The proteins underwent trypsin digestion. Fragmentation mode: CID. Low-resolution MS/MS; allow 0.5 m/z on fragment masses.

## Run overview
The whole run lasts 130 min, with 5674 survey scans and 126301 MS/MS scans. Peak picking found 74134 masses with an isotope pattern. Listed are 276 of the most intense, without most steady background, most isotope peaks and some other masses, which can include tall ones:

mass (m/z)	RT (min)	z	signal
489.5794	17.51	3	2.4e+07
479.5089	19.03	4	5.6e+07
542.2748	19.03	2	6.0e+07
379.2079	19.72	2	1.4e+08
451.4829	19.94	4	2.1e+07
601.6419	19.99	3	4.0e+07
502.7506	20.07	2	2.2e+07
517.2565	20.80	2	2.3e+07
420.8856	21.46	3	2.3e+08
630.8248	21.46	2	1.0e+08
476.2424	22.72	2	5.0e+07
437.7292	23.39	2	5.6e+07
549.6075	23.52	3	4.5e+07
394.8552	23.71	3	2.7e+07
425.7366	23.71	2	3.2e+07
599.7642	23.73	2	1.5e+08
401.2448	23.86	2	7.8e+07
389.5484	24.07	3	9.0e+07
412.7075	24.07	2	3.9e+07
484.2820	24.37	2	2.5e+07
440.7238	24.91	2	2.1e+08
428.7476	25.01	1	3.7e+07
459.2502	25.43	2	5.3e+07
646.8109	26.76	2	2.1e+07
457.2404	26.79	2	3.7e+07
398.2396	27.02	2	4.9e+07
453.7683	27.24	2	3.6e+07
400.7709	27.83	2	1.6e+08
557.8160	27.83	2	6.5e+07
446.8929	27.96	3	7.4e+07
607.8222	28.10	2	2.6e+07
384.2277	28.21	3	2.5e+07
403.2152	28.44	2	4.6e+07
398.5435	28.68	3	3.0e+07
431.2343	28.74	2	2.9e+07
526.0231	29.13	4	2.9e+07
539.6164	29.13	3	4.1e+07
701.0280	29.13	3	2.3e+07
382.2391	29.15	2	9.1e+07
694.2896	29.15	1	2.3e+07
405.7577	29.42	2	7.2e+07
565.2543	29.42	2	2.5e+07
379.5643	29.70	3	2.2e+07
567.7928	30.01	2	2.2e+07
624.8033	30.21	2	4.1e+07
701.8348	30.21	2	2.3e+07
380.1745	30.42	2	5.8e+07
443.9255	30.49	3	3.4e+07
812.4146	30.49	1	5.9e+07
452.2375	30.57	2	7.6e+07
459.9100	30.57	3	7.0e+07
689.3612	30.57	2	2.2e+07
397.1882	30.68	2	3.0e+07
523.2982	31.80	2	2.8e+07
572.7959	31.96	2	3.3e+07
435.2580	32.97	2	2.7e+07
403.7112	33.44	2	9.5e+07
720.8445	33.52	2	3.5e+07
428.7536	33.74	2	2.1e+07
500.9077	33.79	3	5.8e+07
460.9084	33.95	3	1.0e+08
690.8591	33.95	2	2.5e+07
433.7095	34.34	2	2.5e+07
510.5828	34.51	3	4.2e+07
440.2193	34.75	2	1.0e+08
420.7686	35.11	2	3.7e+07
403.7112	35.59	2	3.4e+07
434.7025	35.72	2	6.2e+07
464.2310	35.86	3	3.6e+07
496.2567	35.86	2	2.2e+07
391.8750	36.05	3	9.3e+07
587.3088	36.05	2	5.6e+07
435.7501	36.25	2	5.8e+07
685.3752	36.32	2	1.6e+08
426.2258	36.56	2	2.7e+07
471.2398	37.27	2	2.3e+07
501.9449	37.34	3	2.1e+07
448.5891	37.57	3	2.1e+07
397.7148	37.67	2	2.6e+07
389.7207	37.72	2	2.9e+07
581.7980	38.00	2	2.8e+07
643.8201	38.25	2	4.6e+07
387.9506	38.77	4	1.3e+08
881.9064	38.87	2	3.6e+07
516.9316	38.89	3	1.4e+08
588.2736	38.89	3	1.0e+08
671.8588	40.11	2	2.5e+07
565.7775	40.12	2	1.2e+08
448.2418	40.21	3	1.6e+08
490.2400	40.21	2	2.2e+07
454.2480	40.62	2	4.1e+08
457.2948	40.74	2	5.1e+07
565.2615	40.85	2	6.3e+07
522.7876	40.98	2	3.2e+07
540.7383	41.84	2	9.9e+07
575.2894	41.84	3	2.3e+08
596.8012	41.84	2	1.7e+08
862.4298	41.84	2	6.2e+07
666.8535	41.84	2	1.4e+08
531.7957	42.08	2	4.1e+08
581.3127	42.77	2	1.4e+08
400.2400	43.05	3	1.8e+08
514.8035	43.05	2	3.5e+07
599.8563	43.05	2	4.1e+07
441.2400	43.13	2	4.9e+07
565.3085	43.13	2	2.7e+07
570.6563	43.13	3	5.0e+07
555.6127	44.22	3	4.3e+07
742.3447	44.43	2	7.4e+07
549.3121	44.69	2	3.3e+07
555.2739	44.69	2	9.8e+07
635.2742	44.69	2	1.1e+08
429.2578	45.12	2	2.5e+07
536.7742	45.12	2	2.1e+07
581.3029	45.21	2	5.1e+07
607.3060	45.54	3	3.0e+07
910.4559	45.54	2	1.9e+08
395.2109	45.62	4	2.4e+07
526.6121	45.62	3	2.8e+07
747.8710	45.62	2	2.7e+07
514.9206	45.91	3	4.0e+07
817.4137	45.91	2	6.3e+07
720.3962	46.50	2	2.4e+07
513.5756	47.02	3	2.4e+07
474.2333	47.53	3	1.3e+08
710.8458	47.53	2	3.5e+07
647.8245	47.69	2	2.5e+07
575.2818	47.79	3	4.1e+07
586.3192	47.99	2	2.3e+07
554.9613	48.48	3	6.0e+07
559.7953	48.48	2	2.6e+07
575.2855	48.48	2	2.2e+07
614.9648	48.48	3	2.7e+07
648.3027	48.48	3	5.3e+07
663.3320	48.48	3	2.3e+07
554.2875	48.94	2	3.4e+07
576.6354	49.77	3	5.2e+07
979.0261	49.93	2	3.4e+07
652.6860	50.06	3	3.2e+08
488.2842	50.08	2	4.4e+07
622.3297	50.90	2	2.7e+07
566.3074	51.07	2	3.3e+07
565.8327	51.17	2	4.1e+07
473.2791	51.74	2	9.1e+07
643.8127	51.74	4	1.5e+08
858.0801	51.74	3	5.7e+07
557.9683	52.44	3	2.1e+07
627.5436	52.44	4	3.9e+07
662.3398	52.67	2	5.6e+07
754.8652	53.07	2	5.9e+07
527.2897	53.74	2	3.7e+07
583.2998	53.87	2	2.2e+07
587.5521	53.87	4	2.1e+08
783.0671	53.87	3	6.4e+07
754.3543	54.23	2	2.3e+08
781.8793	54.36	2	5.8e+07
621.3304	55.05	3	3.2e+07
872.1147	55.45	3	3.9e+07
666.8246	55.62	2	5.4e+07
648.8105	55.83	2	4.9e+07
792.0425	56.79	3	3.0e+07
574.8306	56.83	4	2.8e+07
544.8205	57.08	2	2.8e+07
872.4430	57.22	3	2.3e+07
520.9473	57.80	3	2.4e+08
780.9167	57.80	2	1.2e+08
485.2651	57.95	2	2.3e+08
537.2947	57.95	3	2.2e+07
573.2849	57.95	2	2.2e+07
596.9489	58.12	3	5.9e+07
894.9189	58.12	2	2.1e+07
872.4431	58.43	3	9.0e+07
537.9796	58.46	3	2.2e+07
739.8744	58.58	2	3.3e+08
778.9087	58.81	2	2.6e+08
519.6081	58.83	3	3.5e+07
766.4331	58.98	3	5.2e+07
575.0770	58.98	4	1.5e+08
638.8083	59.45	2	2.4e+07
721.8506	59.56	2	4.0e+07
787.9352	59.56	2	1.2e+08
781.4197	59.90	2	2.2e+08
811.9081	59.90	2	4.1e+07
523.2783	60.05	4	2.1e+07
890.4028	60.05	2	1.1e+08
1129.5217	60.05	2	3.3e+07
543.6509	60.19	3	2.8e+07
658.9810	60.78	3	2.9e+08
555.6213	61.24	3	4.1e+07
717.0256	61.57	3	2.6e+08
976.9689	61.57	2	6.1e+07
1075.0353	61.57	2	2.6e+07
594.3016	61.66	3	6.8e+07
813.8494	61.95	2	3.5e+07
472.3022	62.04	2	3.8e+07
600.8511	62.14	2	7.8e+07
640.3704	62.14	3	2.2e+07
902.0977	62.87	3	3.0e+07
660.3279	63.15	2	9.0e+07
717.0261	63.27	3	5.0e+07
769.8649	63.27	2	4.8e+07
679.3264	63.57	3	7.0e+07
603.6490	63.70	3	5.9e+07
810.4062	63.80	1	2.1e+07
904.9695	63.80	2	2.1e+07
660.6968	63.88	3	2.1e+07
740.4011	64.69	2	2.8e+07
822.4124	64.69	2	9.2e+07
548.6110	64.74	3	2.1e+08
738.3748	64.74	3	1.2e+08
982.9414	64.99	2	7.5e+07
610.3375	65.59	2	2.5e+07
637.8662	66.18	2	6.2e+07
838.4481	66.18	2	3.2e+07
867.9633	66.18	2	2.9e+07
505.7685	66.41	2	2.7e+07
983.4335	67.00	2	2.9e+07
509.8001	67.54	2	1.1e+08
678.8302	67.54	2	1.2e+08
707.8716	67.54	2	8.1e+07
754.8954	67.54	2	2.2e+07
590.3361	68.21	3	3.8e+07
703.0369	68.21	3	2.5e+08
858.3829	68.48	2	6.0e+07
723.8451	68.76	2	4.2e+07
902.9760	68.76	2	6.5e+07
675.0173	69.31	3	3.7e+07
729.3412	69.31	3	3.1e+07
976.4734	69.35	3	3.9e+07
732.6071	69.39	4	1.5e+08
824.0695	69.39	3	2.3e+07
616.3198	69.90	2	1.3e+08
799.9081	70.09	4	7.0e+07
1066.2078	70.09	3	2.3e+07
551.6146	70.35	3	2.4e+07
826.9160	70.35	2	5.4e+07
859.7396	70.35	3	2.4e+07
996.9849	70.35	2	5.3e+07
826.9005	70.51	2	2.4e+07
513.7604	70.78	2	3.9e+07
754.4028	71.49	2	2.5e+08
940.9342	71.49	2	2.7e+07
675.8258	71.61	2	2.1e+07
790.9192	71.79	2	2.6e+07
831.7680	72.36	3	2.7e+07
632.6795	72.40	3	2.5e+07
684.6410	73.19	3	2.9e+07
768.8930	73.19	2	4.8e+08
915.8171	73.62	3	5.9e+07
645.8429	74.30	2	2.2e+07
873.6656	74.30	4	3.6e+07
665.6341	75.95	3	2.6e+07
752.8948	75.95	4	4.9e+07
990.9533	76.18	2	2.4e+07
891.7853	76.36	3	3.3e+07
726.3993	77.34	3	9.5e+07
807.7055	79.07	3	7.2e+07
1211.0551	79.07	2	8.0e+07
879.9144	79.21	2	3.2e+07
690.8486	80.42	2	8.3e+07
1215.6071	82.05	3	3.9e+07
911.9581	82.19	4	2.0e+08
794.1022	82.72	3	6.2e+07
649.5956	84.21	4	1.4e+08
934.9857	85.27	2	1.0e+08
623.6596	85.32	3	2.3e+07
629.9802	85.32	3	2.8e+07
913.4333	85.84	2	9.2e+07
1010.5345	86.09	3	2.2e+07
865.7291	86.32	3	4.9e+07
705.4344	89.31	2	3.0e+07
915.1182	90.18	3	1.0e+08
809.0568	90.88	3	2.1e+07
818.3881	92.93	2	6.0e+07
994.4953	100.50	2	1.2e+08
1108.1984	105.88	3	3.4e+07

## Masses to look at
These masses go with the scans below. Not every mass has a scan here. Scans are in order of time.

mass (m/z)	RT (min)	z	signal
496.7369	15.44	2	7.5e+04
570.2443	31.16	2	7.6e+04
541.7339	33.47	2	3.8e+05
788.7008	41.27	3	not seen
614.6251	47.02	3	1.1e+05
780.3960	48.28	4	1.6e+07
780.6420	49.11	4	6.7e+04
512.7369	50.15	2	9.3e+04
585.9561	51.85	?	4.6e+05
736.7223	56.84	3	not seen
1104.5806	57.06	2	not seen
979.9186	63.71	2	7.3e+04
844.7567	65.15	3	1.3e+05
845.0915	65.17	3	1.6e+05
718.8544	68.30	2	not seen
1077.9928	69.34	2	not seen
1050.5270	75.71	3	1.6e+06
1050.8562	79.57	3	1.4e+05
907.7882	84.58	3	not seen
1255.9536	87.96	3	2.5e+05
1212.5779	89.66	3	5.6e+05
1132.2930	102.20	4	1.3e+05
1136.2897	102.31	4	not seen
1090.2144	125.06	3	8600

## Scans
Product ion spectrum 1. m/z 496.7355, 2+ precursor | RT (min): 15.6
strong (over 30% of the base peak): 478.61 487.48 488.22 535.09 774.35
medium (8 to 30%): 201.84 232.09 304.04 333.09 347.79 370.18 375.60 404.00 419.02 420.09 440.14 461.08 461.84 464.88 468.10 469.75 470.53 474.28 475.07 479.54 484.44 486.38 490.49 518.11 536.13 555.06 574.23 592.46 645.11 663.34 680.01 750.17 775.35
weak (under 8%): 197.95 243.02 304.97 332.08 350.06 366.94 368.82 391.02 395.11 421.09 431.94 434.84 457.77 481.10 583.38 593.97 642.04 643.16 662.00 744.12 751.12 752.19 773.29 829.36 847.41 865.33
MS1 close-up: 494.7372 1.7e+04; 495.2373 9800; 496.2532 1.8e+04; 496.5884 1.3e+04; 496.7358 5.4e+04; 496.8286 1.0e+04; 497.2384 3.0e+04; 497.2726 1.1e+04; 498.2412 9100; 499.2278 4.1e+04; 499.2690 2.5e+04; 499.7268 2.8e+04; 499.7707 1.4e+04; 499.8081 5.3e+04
Interpretation: ELSQDSTGR
Posterior probability: 0.98
Other possibilities: none
Fragment assignments:
prec-H2O^2: 487.48
y5: 535.09
y4: 420.09
y3: 333.09
y7^2: 375.60
y7: 750.17
y2: 232.09
b5-H2O: 555.06
b4-H2O: 440.14
y5 iso1: 536.13
y5-NH3: 518.11
y6: 663.34
b2: 243.02
y6^2: 332.08
b7-NH3: 744.12
y4 iso1: 421.09
y7 iso1: 751.12

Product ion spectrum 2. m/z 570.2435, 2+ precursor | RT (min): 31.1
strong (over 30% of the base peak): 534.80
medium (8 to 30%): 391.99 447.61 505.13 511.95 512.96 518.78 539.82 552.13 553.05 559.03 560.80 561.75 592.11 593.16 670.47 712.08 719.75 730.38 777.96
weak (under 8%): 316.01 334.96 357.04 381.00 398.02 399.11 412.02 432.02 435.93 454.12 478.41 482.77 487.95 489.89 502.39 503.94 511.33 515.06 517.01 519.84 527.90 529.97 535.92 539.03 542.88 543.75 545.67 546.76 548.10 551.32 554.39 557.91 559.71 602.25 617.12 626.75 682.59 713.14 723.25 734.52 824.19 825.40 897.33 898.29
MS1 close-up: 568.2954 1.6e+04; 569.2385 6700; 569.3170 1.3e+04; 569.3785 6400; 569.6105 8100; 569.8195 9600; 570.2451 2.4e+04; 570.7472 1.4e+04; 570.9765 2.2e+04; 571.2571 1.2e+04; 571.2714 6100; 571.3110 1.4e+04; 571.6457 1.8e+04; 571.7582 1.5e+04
Interpretation: EGETMSLGC[+57.0215]R
Posterior probability: 0.99
Other possibilities: none
Fragment assignments:
y5: 592.11
y3: 391.99
y4: 505.13
y5 iso1: 593.16
y6: 723.25
b5: 548.10
b4-H2O: 399.11
y7: 824.19
b6-H2O: 617.12
y2: 334.96
b3: 316.01

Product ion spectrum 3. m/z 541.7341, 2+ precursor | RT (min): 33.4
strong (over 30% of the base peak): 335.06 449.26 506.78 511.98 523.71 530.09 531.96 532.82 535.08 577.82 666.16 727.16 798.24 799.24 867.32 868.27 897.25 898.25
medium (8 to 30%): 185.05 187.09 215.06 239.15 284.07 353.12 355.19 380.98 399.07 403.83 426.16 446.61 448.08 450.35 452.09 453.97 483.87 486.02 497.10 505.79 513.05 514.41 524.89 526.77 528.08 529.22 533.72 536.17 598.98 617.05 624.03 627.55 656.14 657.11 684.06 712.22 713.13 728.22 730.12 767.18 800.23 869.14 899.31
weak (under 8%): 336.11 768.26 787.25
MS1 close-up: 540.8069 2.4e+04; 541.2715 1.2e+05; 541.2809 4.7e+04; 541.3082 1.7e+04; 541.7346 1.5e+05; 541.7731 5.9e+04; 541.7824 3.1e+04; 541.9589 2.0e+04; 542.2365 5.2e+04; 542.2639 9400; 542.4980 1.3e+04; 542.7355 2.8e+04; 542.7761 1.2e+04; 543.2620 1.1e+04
Against scan 2, the neutral mass is about 57.02 Da lighter. Shifted by that mass: scan 2's y3 to 335.06, y4 to 448.08, y5 to 535.08, y6 to 666.16, y7 to 767.18.
Interpretation: EGETMSLGCR
Posterior probability: 0.99
Other possibilities: none
Fragment assignments:
prec-H2O^2: 532.82
y3: 335.06
y5: 535.08
b5-H2O: 530.09
y6: 666.16
b4-H2O: 399.07
y4: 448.08
y7: 767.18
b2: 187.09
y5 iso1: 536.17
b6-H2O: 617.05
b7-H2O: 730.12
y7 iso1: 768.26
b8-H2O: 787.25

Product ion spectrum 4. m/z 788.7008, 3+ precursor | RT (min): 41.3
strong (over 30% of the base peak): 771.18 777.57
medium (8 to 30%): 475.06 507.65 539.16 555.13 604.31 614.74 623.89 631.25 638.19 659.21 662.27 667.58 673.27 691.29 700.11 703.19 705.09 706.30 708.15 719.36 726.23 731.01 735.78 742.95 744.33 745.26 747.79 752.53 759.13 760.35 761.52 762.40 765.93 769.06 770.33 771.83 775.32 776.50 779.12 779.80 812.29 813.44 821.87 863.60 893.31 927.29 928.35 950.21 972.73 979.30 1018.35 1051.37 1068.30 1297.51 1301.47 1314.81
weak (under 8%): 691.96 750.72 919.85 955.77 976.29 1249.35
Interpretation: APPAAM[+15.9949]PSTSTEGVTGTSTEAQEK
Posterior probability: 0.90
Other possibilities: none
Fragment assignments:
b17-H2O^2: 777.57
y14^2: 719.36
y16^2: 813.44
y5 or y12^2: 604.31
y9: 950.21
b10: 927.29
y4: 475.06
b6: 555.13
y10: 1051.37
y8: 893.31
y6: 705.09

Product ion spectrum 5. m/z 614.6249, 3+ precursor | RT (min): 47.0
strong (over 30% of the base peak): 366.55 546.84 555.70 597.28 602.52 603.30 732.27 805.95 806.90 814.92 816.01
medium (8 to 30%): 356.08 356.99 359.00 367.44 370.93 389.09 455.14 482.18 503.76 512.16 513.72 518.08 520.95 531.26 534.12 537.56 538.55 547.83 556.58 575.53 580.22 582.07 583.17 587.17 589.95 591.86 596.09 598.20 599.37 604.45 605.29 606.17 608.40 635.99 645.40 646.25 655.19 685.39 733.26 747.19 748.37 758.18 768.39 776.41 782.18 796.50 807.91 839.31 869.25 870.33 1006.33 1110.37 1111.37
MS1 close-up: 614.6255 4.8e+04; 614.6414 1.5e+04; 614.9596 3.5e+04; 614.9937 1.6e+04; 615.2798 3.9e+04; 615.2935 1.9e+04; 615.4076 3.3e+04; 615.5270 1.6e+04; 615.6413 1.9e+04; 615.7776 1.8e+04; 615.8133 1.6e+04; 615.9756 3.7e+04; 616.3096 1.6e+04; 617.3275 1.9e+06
Interpretation: NVLGHMQ[+0.9840]QGGSPTPFDR
Posterior probability: 0.65
Other possibilities: NVLGHMQQ[+0.9840]GGSPTPFDR 0.30
Fragment assignments (first sequence):
b11^2: 555.70
y15^2: 814.92
y6: 732.27
y6^2: 366.55
b11-H2O^2: 546.84
y6 iso1: 733.26
y4: 534.12
b11: 1110.37
b11 iso1: 1111.37
y14^2: 758.18
b10^2: 512.16
y10^2: 531.26
b8^2: 455.14

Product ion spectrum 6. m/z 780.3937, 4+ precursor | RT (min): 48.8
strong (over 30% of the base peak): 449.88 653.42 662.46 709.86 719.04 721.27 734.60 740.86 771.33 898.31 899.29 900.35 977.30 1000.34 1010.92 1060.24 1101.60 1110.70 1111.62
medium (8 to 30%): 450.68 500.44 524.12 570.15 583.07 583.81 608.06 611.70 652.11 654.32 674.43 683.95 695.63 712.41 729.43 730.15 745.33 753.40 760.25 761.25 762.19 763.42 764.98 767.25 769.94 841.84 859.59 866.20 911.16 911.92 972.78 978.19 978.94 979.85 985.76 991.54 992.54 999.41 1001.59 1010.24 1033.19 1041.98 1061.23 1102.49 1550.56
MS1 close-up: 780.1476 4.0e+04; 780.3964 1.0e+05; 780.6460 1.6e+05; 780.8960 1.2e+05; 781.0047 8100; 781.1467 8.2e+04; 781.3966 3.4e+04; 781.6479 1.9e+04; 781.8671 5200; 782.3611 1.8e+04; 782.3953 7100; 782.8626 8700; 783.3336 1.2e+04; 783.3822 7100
Interpretation: ALSDHHVYLEGTLLKPNMVTPGHAC[+57.0215]TQ[+0.9840]K
Posterior probability: 0.75
Other possibilities: ALSDHHVYLEGTLLKPN[+0.9840]MVTPGHAC[+57.0215]TQK 0.15
Fragment assignments (first sequence):
y8: 899.29
b20^2: 1110.70
b20^3: 740.86
y16^2: 898.31
y13^2: 721.27
b19^2: 1060.24
b20-H2O^2: 1101.60
y8 iso1: 900.35
b18^2: 1010.92
b12^2: 662.46
y18^2: 977.30
y9: 1000.34
b13^2: 719.04
y15^2: 841.84
y26^3: 978.94
y18^3: 652.11
y19^2: 1041.98
b18-H2O^2: 1001.59
y6: 745.33
b7: 760.25
b11^2: 611.70
y19-H2O^2: 1033.19
b5 or y14^3: 524.12
y5: 608.06

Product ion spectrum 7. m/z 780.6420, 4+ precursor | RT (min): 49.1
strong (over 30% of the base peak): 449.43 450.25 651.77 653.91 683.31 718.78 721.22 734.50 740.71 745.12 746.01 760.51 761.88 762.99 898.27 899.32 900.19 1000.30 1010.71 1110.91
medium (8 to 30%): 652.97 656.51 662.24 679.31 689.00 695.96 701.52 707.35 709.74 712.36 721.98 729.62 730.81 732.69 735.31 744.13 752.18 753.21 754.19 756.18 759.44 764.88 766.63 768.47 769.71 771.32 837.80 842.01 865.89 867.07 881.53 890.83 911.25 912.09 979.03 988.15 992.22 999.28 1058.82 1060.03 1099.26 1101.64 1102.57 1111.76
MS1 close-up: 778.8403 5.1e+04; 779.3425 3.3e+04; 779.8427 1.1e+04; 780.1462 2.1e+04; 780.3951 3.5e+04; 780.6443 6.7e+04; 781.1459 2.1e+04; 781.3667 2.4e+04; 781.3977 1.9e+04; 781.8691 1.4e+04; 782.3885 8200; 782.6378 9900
Interpretation: ALSDHHVYLEGTLLKPNMVTPGHAC[+57.0215]TQ[+0.9840]K as its M+1 isotope
Posterior probability: 0.85
Other possibilities: other 0.15
Fragment assignments:
y8: 899.32
y16^2: 898.27
b18^2: 1010.71
y8^2: 450.25
y6: 745.12
b20^3: 740.71
y8 iso1: 900.19
y9: 1000.30
b13^2: 718.78
b20^2: 1110.91
b19^2: 1060.03
y15^2: 842.01
b12^2: 662.24

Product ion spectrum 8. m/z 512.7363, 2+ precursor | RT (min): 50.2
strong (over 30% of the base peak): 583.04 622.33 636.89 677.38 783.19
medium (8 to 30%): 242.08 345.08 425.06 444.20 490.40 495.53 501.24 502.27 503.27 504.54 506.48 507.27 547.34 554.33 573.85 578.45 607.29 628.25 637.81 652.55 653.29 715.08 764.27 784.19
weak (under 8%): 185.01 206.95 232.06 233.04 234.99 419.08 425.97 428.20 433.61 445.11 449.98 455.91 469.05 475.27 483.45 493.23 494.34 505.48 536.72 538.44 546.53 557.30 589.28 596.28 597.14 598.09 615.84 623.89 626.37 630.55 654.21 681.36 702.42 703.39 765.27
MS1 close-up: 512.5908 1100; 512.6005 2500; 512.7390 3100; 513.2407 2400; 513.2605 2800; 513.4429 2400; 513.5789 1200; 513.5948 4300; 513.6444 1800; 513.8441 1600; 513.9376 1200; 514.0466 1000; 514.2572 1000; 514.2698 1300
Interpretation: no reliable match

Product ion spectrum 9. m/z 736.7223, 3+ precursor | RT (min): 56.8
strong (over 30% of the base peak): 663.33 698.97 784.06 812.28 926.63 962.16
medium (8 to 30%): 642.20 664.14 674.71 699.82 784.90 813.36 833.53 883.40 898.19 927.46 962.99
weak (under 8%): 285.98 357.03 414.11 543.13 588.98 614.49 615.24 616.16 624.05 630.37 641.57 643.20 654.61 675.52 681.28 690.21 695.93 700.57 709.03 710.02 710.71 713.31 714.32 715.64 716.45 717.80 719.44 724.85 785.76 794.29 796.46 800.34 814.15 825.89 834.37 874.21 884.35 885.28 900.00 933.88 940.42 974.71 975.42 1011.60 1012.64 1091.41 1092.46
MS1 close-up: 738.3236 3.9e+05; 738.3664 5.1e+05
Interpretation: DAVAGEVVAAPHPWVPPSSPPK
Posterior probability: 0.98
Other possibilities: none
Fragment assignments:
y13^2: 698.97
y19^2: 962.16
y15^2: 784.06
y18^2: 926.63
y12^2: 663.33
b9: 812.28
y16^2: 833.53
y20^3: 674.71
b7: 642.20
b10: 883.40
b9 iso1: 813.36
y17^2: 898.19
y10: 1091.41
b10 iso1: 884.35
b3: 285.98
b4: 357.03
y20^2: 1011.60
b7 iso1: 643.20
y10 iso1: 1092.46
b6: 543.13
b5: 414.11
b9-H2O: 794.29

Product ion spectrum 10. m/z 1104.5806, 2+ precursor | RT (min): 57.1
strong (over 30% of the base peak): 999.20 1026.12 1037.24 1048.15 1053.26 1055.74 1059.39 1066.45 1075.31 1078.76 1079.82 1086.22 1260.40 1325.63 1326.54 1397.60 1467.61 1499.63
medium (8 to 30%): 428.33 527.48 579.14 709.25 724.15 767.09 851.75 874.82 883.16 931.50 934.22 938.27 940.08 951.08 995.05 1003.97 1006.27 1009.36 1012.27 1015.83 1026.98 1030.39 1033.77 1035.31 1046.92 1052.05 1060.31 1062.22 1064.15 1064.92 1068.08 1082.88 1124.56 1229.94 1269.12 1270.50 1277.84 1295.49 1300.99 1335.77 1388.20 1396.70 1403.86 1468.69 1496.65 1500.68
Interpretation: DAVAGEVVAAPHPWVPPSSPPK
Posterior probability: 0.90
Other possibilities: none
Fragment assignments:
y12: 1325.63
y12 iso1: 1326.54
b15: 1499.63
y14: 1467.61
y14 iso1: 1468.69
y7: 709.25
b15 iso1: 1500.68
y21^2: 1046.92
y13: 1396.70
b10: 883.16
y4: 428.33

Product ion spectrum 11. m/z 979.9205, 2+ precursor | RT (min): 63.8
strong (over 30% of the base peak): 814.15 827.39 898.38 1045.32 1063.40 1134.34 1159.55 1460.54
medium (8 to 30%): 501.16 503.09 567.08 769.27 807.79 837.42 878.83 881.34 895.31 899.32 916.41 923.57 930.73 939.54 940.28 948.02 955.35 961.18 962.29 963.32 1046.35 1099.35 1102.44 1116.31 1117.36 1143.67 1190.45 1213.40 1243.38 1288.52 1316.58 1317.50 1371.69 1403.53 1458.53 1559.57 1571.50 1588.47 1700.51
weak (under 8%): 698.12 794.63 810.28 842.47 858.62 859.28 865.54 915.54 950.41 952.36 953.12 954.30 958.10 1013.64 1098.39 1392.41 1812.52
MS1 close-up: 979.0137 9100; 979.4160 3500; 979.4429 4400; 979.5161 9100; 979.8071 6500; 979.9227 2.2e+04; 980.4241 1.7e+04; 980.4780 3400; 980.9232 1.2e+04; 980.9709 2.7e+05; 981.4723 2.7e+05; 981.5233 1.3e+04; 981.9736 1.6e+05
Interpretation: ELQGC[+57.0215]GTDDDVAMC[+57.0215]FIK
Posterior probability: 0.90
Other possibilities: none
Fragment assignments:
y6: 769.27
y12: 1371.69
y14: 1588.47
y14-NH3: 1571.50
y4: 567.08
b12-H2O: 1243.38
y10: 1213.40
b11: 1190.45
y14^2: 794.63
y15^2: 859.28
y16^2: 915.54
y9: 1098.39
b9-H2O: 958.10
b13: 1392.41
b16: 1812.52
y5: 698.12

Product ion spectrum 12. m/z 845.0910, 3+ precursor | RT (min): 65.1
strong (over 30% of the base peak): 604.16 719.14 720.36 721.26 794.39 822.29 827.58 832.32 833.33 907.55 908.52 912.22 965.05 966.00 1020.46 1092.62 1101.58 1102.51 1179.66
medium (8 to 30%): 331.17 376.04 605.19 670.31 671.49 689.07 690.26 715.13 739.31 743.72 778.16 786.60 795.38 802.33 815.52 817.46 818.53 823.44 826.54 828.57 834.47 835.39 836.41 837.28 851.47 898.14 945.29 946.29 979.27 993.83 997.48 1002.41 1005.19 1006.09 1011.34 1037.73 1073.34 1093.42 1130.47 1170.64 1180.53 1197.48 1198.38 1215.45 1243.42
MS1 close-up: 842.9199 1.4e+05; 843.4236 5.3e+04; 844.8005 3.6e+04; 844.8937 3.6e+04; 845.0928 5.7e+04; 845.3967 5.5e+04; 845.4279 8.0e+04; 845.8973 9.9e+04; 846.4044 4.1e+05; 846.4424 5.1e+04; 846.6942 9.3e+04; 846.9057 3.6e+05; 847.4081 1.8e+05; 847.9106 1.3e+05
Interpretation: AEQGSGPVSGEKDVVFLIDGSEGVR as its M+1 isotope
Posterior probability: 0.90
Other possibilities: none
Fragment assignments:
b19^2: 965.05
b18^2: 907.55
b24^2: 1179.66
y6: 604.16
b16^2: 794.39
b22^2: 1101.58
y7: 719.14
y10: 1092.62
y8: 832.32
b23^2: 1130.47
y23^3: 778.16
b24-H2O^2: 1170.64
y19^2: 1002.41
y9: 945.29
y9 iso1: 946.29
y6 iso1: 605.19
y3: 331.17

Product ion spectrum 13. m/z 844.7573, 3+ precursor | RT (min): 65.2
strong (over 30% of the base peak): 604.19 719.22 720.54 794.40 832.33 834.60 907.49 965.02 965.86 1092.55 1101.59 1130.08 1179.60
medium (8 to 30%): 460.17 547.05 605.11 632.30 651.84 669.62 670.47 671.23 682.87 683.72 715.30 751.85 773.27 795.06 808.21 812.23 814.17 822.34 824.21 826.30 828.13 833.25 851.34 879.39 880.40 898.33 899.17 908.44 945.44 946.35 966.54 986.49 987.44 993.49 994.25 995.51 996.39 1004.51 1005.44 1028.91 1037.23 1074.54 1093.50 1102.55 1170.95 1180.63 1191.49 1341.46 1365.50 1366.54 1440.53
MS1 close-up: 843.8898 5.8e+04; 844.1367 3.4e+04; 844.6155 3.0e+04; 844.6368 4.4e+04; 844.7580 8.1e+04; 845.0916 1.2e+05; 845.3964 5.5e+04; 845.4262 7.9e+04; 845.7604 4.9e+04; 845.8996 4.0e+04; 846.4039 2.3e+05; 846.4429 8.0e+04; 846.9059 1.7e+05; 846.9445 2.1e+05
Interpretation: AEQGSGPVSGEKDVVFLIDGSEGVR
Posterior probability: 0.99
Other possibilities: none
Fragment assignments:
b18^2: 907.49
b19^2: 965.02
y6: 604.19
b24^2: 1179.60
y7: 719.22
b15^2: 720.54
y8: 832.33
y10: 1092.55
b22^2: 1101.59
b23^2: 1130.08
b16^2: 794.40
b21^2: 1037.23
y10 iso1: 1093.50
y8 iso1: 833.25
y9: 945.44
y6 iso1: 605.11
b14^2: 671.23
b17^2 or y16-H2O^2: 851.34
b15: 1440.53
y4: 460.17
y11: 1191.49
y10-H2O or y21^2: 1074.54

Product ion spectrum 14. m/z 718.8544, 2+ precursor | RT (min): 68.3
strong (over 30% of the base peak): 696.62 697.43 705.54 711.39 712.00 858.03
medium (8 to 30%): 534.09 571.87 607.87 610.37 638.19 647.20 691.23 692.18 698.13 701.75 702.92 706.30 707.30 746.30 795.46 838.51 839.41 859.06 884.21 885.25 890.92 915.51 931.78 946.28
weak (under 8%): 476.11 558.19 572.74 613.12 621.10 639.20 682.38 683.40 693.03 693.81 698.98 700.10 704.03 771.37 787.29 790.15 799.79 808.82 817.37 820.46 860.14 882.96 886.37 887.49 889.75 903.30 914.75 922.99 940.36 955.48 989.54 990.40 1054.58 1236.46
Interpretation: LSMDMLVLEEEK
Posterior probability: 0.90
Other possibilities: none
Fragment assignments:
b6: 691.23
y5: 647.20
y6: 746.30
y4: 534.09
b6 iso1: 692.18
y8: 990.40
b8: 903.30
y10: 1236.46
b7: 790.15

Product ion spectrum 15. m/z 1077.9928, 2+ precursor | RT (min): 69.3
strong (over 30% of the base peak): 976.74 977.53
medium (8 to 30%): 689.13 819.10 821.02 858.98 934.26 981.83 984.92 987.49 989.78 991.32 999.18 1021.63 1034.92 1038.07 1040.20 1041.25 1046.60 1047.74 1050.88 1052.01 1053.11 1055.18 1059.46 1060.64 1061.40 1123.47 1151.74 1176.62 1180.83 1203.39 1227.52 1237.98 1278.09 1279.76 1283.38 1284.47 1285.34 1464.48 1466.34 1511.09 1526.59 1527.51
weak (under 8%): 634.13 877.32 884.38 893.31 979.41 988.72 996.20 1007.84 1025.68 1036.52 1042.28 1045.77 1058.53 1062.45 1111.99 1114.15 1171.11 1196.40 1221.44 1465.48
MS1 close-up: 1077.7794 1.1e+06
Interpretation: GQ[+0.9840]IEEAGWSYVGGWTGQGGSK
Posterior probability: 0.45
Other possibilities: other 0.55
Fragment assignments:
y13: 1283.38
b11-H2O: 1203.39
y19^2: 984.92
y15 iso1: 1527.51
y15: 1526.59
y13 iso1: 1284.47
y10: 934.26
y12: 1196.40
y7: 634.13
y9: 877.32
b11: 1221.44

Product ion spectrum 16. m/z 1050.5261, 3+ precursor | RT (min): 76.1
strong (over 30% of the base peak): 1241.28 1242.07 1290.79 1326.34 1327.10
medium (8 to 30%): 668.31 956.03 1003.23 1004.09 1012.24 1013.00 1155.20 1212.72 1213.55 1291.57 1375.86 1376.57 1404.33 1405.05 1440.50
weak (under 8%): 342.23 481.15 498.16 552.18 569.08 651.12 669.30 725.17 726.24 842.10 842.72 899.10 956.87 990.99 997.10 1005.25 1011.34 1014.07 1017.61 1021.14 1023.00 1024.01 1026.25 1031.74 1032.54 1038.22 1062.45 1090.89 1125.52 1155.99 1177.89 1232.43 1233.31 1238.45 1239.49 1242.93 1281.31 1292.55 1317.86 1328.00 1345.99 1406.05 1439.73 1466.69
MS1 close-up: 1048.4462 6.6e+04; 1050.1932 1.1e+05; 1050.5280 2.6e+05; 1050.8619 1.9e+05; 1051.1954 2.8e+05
Interpretation: AAQAGVAVGDWVLNIDGENAGSLTHIEAQNK as its M+1 isotope
Posterior probability: 0.90
Other possibilities: none
Fragment assignments:
y23^2: 1241.28
y25^2: 1326.34
y24^2: 1290.79
y27^2: 1404.33
y18^2: 956.03
y22^2: 1212.72
y19^2: 1013.00
y26^2: 1375.86
y29^3 or y19-H2O^2: 1003.23
b8: 668.31
y21^2: 1155.20
y28^2: 1439.73
b6: 498.16
b7: 569.08
b8 iso1: 669.30
y17^2: 899.10
b7-NH3: 552.18
b13: 1238.45
b9: 725.17
b12: 1125.52
b6-NH3: 481.15
b4: 342.23
b13 iso1: 1239.49

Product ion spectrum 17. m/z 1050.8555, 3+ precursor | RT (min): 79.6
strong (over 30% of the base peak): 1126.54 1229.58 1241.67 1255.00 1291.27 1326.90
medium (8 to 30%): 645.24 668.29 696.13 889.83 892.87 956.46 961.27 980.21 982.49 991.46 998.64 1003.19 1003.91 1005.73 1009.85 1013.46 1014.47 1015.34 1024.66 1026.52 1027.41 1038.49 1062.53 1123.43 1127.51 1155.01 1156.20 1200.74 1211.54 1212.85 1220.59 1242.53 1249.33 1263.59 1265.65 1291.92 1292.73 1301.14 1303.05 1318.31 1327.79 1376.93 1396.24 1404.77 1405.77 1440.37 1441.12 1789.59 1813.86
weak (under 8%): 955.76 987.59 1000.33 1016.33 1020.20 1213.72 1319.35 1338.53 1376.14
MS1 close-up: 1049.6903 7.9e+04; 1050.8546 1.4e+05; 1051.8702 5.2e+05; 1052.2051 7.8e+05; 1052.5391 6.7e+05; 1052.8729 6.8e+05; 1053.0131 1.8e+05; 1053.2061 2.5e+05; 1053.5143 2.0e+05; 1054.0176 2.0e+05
Interpretation: AAQAGVAVGDWVLNIDGENAGSLTHIEAQ[+0.9840]NK as its M+1 isotope
Posterior probability: 0.90
Other possibilities: none
Fragment assignments:
y23^2: 1241.67
y25^2: 1326.90
y24^2: 1291.27
y27^2: 1404.77
y19^2: 1013.46
y28^2: 1440.37
b13-H2O: 1220.59
y20^2: 1062.53
y18^2: 956.46
b11: 1026.52
b8: 668.29
y26^2: 1376.14

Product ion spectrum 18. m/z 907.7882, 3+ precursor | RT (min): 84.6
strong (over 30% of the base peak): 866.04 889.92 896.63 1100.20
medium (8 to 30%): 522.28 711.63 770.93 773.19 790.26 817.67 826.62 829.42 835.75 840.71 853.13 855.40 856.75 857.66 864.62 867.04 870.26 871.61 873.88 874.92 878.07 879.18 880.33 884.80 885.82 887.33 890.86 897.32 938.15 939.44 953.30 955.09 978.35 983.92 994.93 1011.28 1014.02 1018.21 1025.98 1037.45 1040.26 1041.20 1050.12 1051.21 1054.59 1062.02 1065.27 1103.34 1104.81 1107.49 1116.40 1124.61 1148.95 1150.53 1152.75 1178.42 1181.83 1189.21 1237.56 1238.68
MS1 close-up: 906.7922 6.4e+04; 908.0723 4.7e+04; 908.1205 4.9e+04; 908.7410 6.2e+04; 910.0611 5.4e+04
Interpretation: VPPETIDSVIVGN[+0.9840]VMQSSSDAAYLAR as its M+1 isotope
Posterior probability: 0.45
Other possibilities: VPPETIDSVIVGNVMQ[+0.9840]SSSDAAYLAR as its M+1 isotope 0.10; other 0.45
Fragment assignments (first sequence):
y8: 866.04
b22^2: 1100.20
b10: 1051.21
y10: 1040.26
y8 iso1: 867.04
b9: 938.15
y9: 953.30
b16^2: 840.71

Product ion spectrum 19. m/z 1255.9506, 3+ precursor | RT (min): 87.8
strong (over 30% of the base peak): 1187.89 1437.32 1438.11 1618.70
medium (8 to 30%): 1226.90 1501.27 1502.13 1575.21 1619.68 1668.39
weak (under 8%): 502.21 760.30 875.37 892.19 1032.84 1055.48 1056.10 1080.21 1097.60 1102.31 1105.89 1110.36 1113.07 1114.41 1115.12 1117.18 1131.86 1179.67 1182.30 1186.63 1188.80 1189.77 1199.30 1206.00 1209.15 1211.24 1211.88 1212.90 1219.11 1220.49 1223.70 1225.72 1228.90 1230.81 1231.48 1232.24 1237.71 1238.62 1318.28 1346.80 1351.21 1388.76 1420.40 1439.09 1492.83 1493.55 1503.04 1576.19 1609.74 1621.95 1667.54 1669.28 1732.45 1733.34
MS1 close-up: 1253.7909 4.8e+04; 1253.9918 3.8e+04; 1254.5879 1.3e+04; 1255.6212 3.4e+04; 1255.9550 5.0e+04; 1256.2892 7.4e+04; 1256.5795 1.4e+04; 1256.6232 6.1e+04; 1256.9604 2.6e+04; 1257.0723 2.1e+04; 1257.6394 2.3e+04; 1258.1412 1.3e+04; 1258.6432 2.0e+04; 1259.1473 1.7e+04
Interpretation: GFPEVSFQPTSVVVVTWESVAPYGGPSSSPAEEGKR as its M+1 isotope
Posterior probability: 0.55
Other possibilities: other 0.45
Fragment assignments:
y34^3: 1187.89
y31^2: 1618.70
y28^2: 1437.32
y30^2: 1575.21
y29^2: 1501.27
b8-NH3: 875.37
y27^2: 1388.76

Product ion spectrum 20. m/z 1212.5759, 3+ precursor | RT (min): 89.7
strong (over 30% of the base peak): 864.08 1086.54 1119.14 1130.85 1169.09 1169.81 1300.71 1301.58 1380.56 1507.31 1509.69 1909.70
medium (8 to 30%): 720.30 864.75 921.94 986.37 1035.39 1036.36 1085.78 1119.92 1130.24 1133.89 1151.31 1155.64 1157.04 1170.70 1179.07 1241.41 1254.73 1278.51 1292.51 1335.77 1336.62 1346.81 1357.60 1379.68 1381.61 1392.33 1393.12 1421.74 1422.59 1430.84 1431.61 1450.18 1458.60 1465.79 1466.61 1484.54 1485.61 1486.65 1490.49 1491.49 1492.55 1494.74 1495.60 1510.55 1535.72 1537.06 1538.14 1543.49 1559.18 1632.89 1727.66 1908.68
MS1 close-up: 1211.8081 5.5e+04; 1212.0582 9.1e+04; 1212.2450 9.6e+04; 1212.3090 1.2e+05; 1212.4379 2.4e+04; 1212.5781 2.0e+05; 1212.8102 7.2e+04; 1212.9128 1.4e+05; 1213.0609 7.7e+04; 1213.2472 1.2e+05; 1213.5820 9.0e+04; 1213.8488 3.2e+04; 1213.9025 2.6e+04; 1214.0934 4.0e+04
Interpretation: KIEFEQFLPMMQAISN[+0.9840]NKDQGGYEDFVEGLR as its M+1 isotope
Posterior probability: 0.70
Other possibilities: KIEFEQFLPMMQAISN[+0.9840]NKDQ[+0.9840]GGYEDFVEGLR 0.05; KIEFEQFLPMMQAISN[+0.9840]N[+0.9840]KDQGGYEDFVEGLR 0.05; other 0.20
Fragment assignments (first sequence):
y30^3: 1169.81
y23^2: 1300.71
y15^2: 864.08
b8: 1035.39
y25^2: 1430.84
y13-H2O: 1466.61
y6: 720.30
y13: 1484.54
y13 iso1: 1485.61
b19^2: 1133.89
y27^2: 1559.18
b22^2: 1254.73
b25^2: 1458.60
b8 iso1: 1036.36
y28^2: 1632.89
y11: 1241.41
y26^2 or a12: 1494.74
y24^2: 1357.60

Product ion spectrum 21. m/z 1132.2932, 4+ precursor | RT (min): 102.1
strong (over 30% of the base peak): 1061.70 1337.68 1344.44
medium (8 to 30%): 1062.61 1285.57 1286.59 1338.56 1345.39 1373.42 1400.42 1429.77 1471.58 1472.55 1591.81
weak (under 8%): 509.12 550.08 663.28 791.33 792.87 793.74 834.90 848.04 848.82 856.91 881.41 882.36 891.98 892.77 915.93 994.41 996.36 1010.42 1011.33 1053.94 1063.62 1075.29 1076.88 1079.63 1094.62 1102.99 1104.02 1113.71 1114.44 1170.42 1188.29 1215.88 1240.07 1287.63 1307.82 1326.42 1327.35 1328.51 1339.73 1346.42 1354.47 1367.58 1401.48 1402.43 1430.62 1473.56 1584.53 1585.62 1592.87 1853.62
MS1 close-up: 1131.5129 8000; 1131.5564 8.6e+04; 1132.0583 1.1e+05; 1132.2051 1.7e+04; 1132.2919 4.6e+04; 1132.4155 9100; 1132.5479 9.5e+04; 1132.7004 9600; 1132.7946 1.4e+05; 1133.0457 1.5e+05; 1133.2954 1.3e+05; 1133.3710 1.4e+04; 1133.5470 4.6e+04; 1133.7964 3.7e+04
Interpretation: EAMQQADDWLGVPQVIAPEEIVDPNVDEHSVMTYLSQFPK
Posterior probability: 0.90
Other possibilities: none
Fragment assignments:
y28^3: 1061.70
y23^2: 1337.68
b12: 1344.44
y24^2: 1373.42
b12 iso1: 1345.39
y28^2: 1591.81
y25^2: 1429.77
b27-H2O^2: 1471.58
b9: 1075.29
y18^2: 1053.94
y7: 882.36
b10-H2O: 1170.42
y9: 1114.44

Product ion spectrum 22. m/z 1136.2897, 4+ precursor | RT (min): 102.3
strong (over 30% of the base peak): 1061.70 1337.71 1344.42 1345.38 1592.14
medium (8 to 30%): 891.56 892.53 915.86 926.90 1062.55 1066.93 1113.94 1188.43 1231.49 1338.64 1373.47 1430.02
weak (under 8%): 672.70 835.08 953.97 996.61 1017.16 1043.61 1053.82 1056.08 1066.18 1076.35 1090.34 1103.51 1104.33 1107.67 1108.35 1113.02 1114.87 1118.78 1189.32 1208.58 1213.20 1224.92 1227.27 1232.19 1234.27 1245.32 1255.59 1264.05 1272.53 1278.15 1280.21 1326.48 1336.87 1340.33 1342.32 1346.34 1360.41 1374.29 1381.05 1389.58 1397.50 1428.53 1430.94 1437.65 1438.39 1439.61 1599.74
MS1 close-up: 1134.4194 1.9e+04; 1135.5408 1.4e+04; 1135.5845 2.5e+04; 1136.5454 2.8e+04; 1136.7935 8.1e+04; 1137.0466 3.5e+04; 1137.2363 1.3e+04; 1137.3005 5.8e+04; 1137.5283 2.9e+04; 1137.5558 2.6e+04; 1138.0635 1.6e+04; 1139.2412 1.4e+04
Interpretation: EAMQQADDWLGVPQVIAPEEIVDPNVDEHSVM[+15.9949]TYLSQFPK
Posterior probability: 0.35
Other possibilities: EAM[+15.9949]QQADDWLGVPQVIAPEEIVDPNVDEHSVMTYLSQFPK 0.25; other 0.40
Fragment assignments (first sequence):
y18^2: 1061.70
b12: 1344.42
b12 iso1: 1345.38
b25^2: 1373.47
b16^2 or y23-H2O^3: 891.56
y28^3: 1066.93
b17^2: 926.90
b10: 1188.43
b11: 1245.32
b10 iso1: 1189.32
y24^2: 1381.05
b12-H2O: 1326.48
y28^2: 1599.74
y25^2: 1437.65

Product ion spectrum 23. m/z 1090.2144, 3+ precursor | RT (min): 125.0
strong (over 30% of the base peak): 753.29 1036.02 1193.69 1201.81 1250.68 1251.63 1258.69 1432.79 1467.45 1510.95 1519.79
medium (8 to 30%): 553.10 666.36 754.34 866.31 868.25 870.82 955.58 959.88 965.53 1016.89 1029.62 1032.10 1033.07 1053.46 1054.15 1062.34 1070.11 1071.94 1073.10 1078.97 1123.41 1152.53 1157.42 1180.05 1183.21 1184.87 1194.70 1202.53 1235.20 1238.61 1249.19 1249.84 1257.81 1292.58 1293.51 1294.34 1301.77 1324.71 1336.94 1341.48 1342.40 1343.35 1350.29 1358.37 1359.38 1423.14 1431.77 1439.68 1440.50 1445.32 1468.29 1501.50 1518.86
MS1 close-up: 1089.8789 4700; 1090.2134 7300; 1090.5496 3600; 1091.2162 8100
Interpretation: M[+15.9949]TQIMFETFNVPAMYVAIQAVLSLYASGR as its M+1 isotope
Posterior probability: 0.60
Other possibilities: M[+15.9949]TQIMFETFN[+0.9840]VPAMYVAIQAVLSLYASGR 0.15; other 0.25
Fragment assignments (first sequence):
y7: 753.29
b21^2: 1201.81
y23^2: 1250.68
b11-NH3: 1341.48
y5: 553.10
b11 or b24^2: 1358.37
y6: 666.36
y9: 965.53
y20^2: 1062.34
y18^2: 955.58
y8: 866.31
b25^2: 1439.68
b27^2: 1518.86
y7 iso1: 754.34
b11-NH3 iso1: 1342.40
b23^2: 1301.77
b23-H2O^2: 1292.58
b22-H2O^2: 1249.19

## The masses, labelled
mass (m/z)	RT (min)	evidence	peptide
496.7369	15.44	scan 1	ELSQDSTGR
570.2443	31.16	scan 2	EGETMSLGC[+57.0215]R
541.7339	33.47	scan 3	EGETMSLGCR
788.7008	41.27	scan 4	APPAAM[+15.9949]PSTSTEGVTGTSTEAQEK
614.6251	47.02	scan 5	NVLGHMQ[+0.9840]QGGSPTPFDR (site uncertain)
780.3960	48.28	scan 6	ALSDHHVYLEGTLLKPNMVTPGHAC[+57.0215]TQ[+0.9840]K (site uncertain)
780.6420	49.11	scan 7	ALSDHHVYLEGTLLKPNMVTPGHAC[+57.0215]TQ[+0.9840]K as its M+1 isotope
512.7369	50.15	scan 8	no label
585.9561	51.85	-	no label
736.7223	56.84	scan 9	DAVAGEVVAAPHPWVPPSSPPK
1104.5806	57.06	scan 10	DAVAGEVVAAPHPWVPPSSPPK
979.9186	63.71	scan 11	ELQGC[+57.0215]GTDDDVAMC[+57.0215]FIK
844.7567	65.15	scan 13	AEQGSGPVSGEKDVVFLIDGSEGVR
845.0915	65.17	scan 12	AEQGSGPVSGEKDVVFLIDGSEGVR as its M+1 isotope
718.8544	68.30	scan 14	LSMDMLVLEEEK
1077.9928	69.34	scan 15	GQ[+0.9840]IEEAGWSYVGGWTGQGGSK (only a guess)
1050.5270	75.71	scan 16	AAQAGVAVGDWVLNIDGENAGSLTHIEAQNK as its M+1 isotope
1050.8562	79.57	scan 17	AAQAGVAVGDWVLNIDGENAGSLTHIEAQ[+0.9840]NK as its M+1 isotope
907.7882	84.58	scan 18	VPPETIDSVIVGN[+0.9840]VMQSSSDAAYLAR as its M+1 isotope (only a guess)
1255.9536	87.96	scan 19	GFPEVSFQPTSVVVVTWESVAPYGGPSSSPAEEGKR as its M+1 isotope (uncertain)
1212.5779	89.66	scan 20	KIEFEQFLPMMQAISN[+0.9840]NKDQGGYEDFVEGLR as its M+1 isotope (uncertain)
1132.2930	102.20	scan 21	EAMQQADDWLGVPQVIAPEEIVDPNVDEHSVMTYLSQFPK
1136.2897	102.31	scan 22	EAMQQADDWLGVPQVIAPEEIVDPNVDEHSVM[+15.9949]TYLSQFPK (only a guess)
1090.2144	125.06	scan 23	M[+15.9949]TQIMFETFNVPAMYVAIQAVLSLYASGR as its M+1 isotope (uncertain)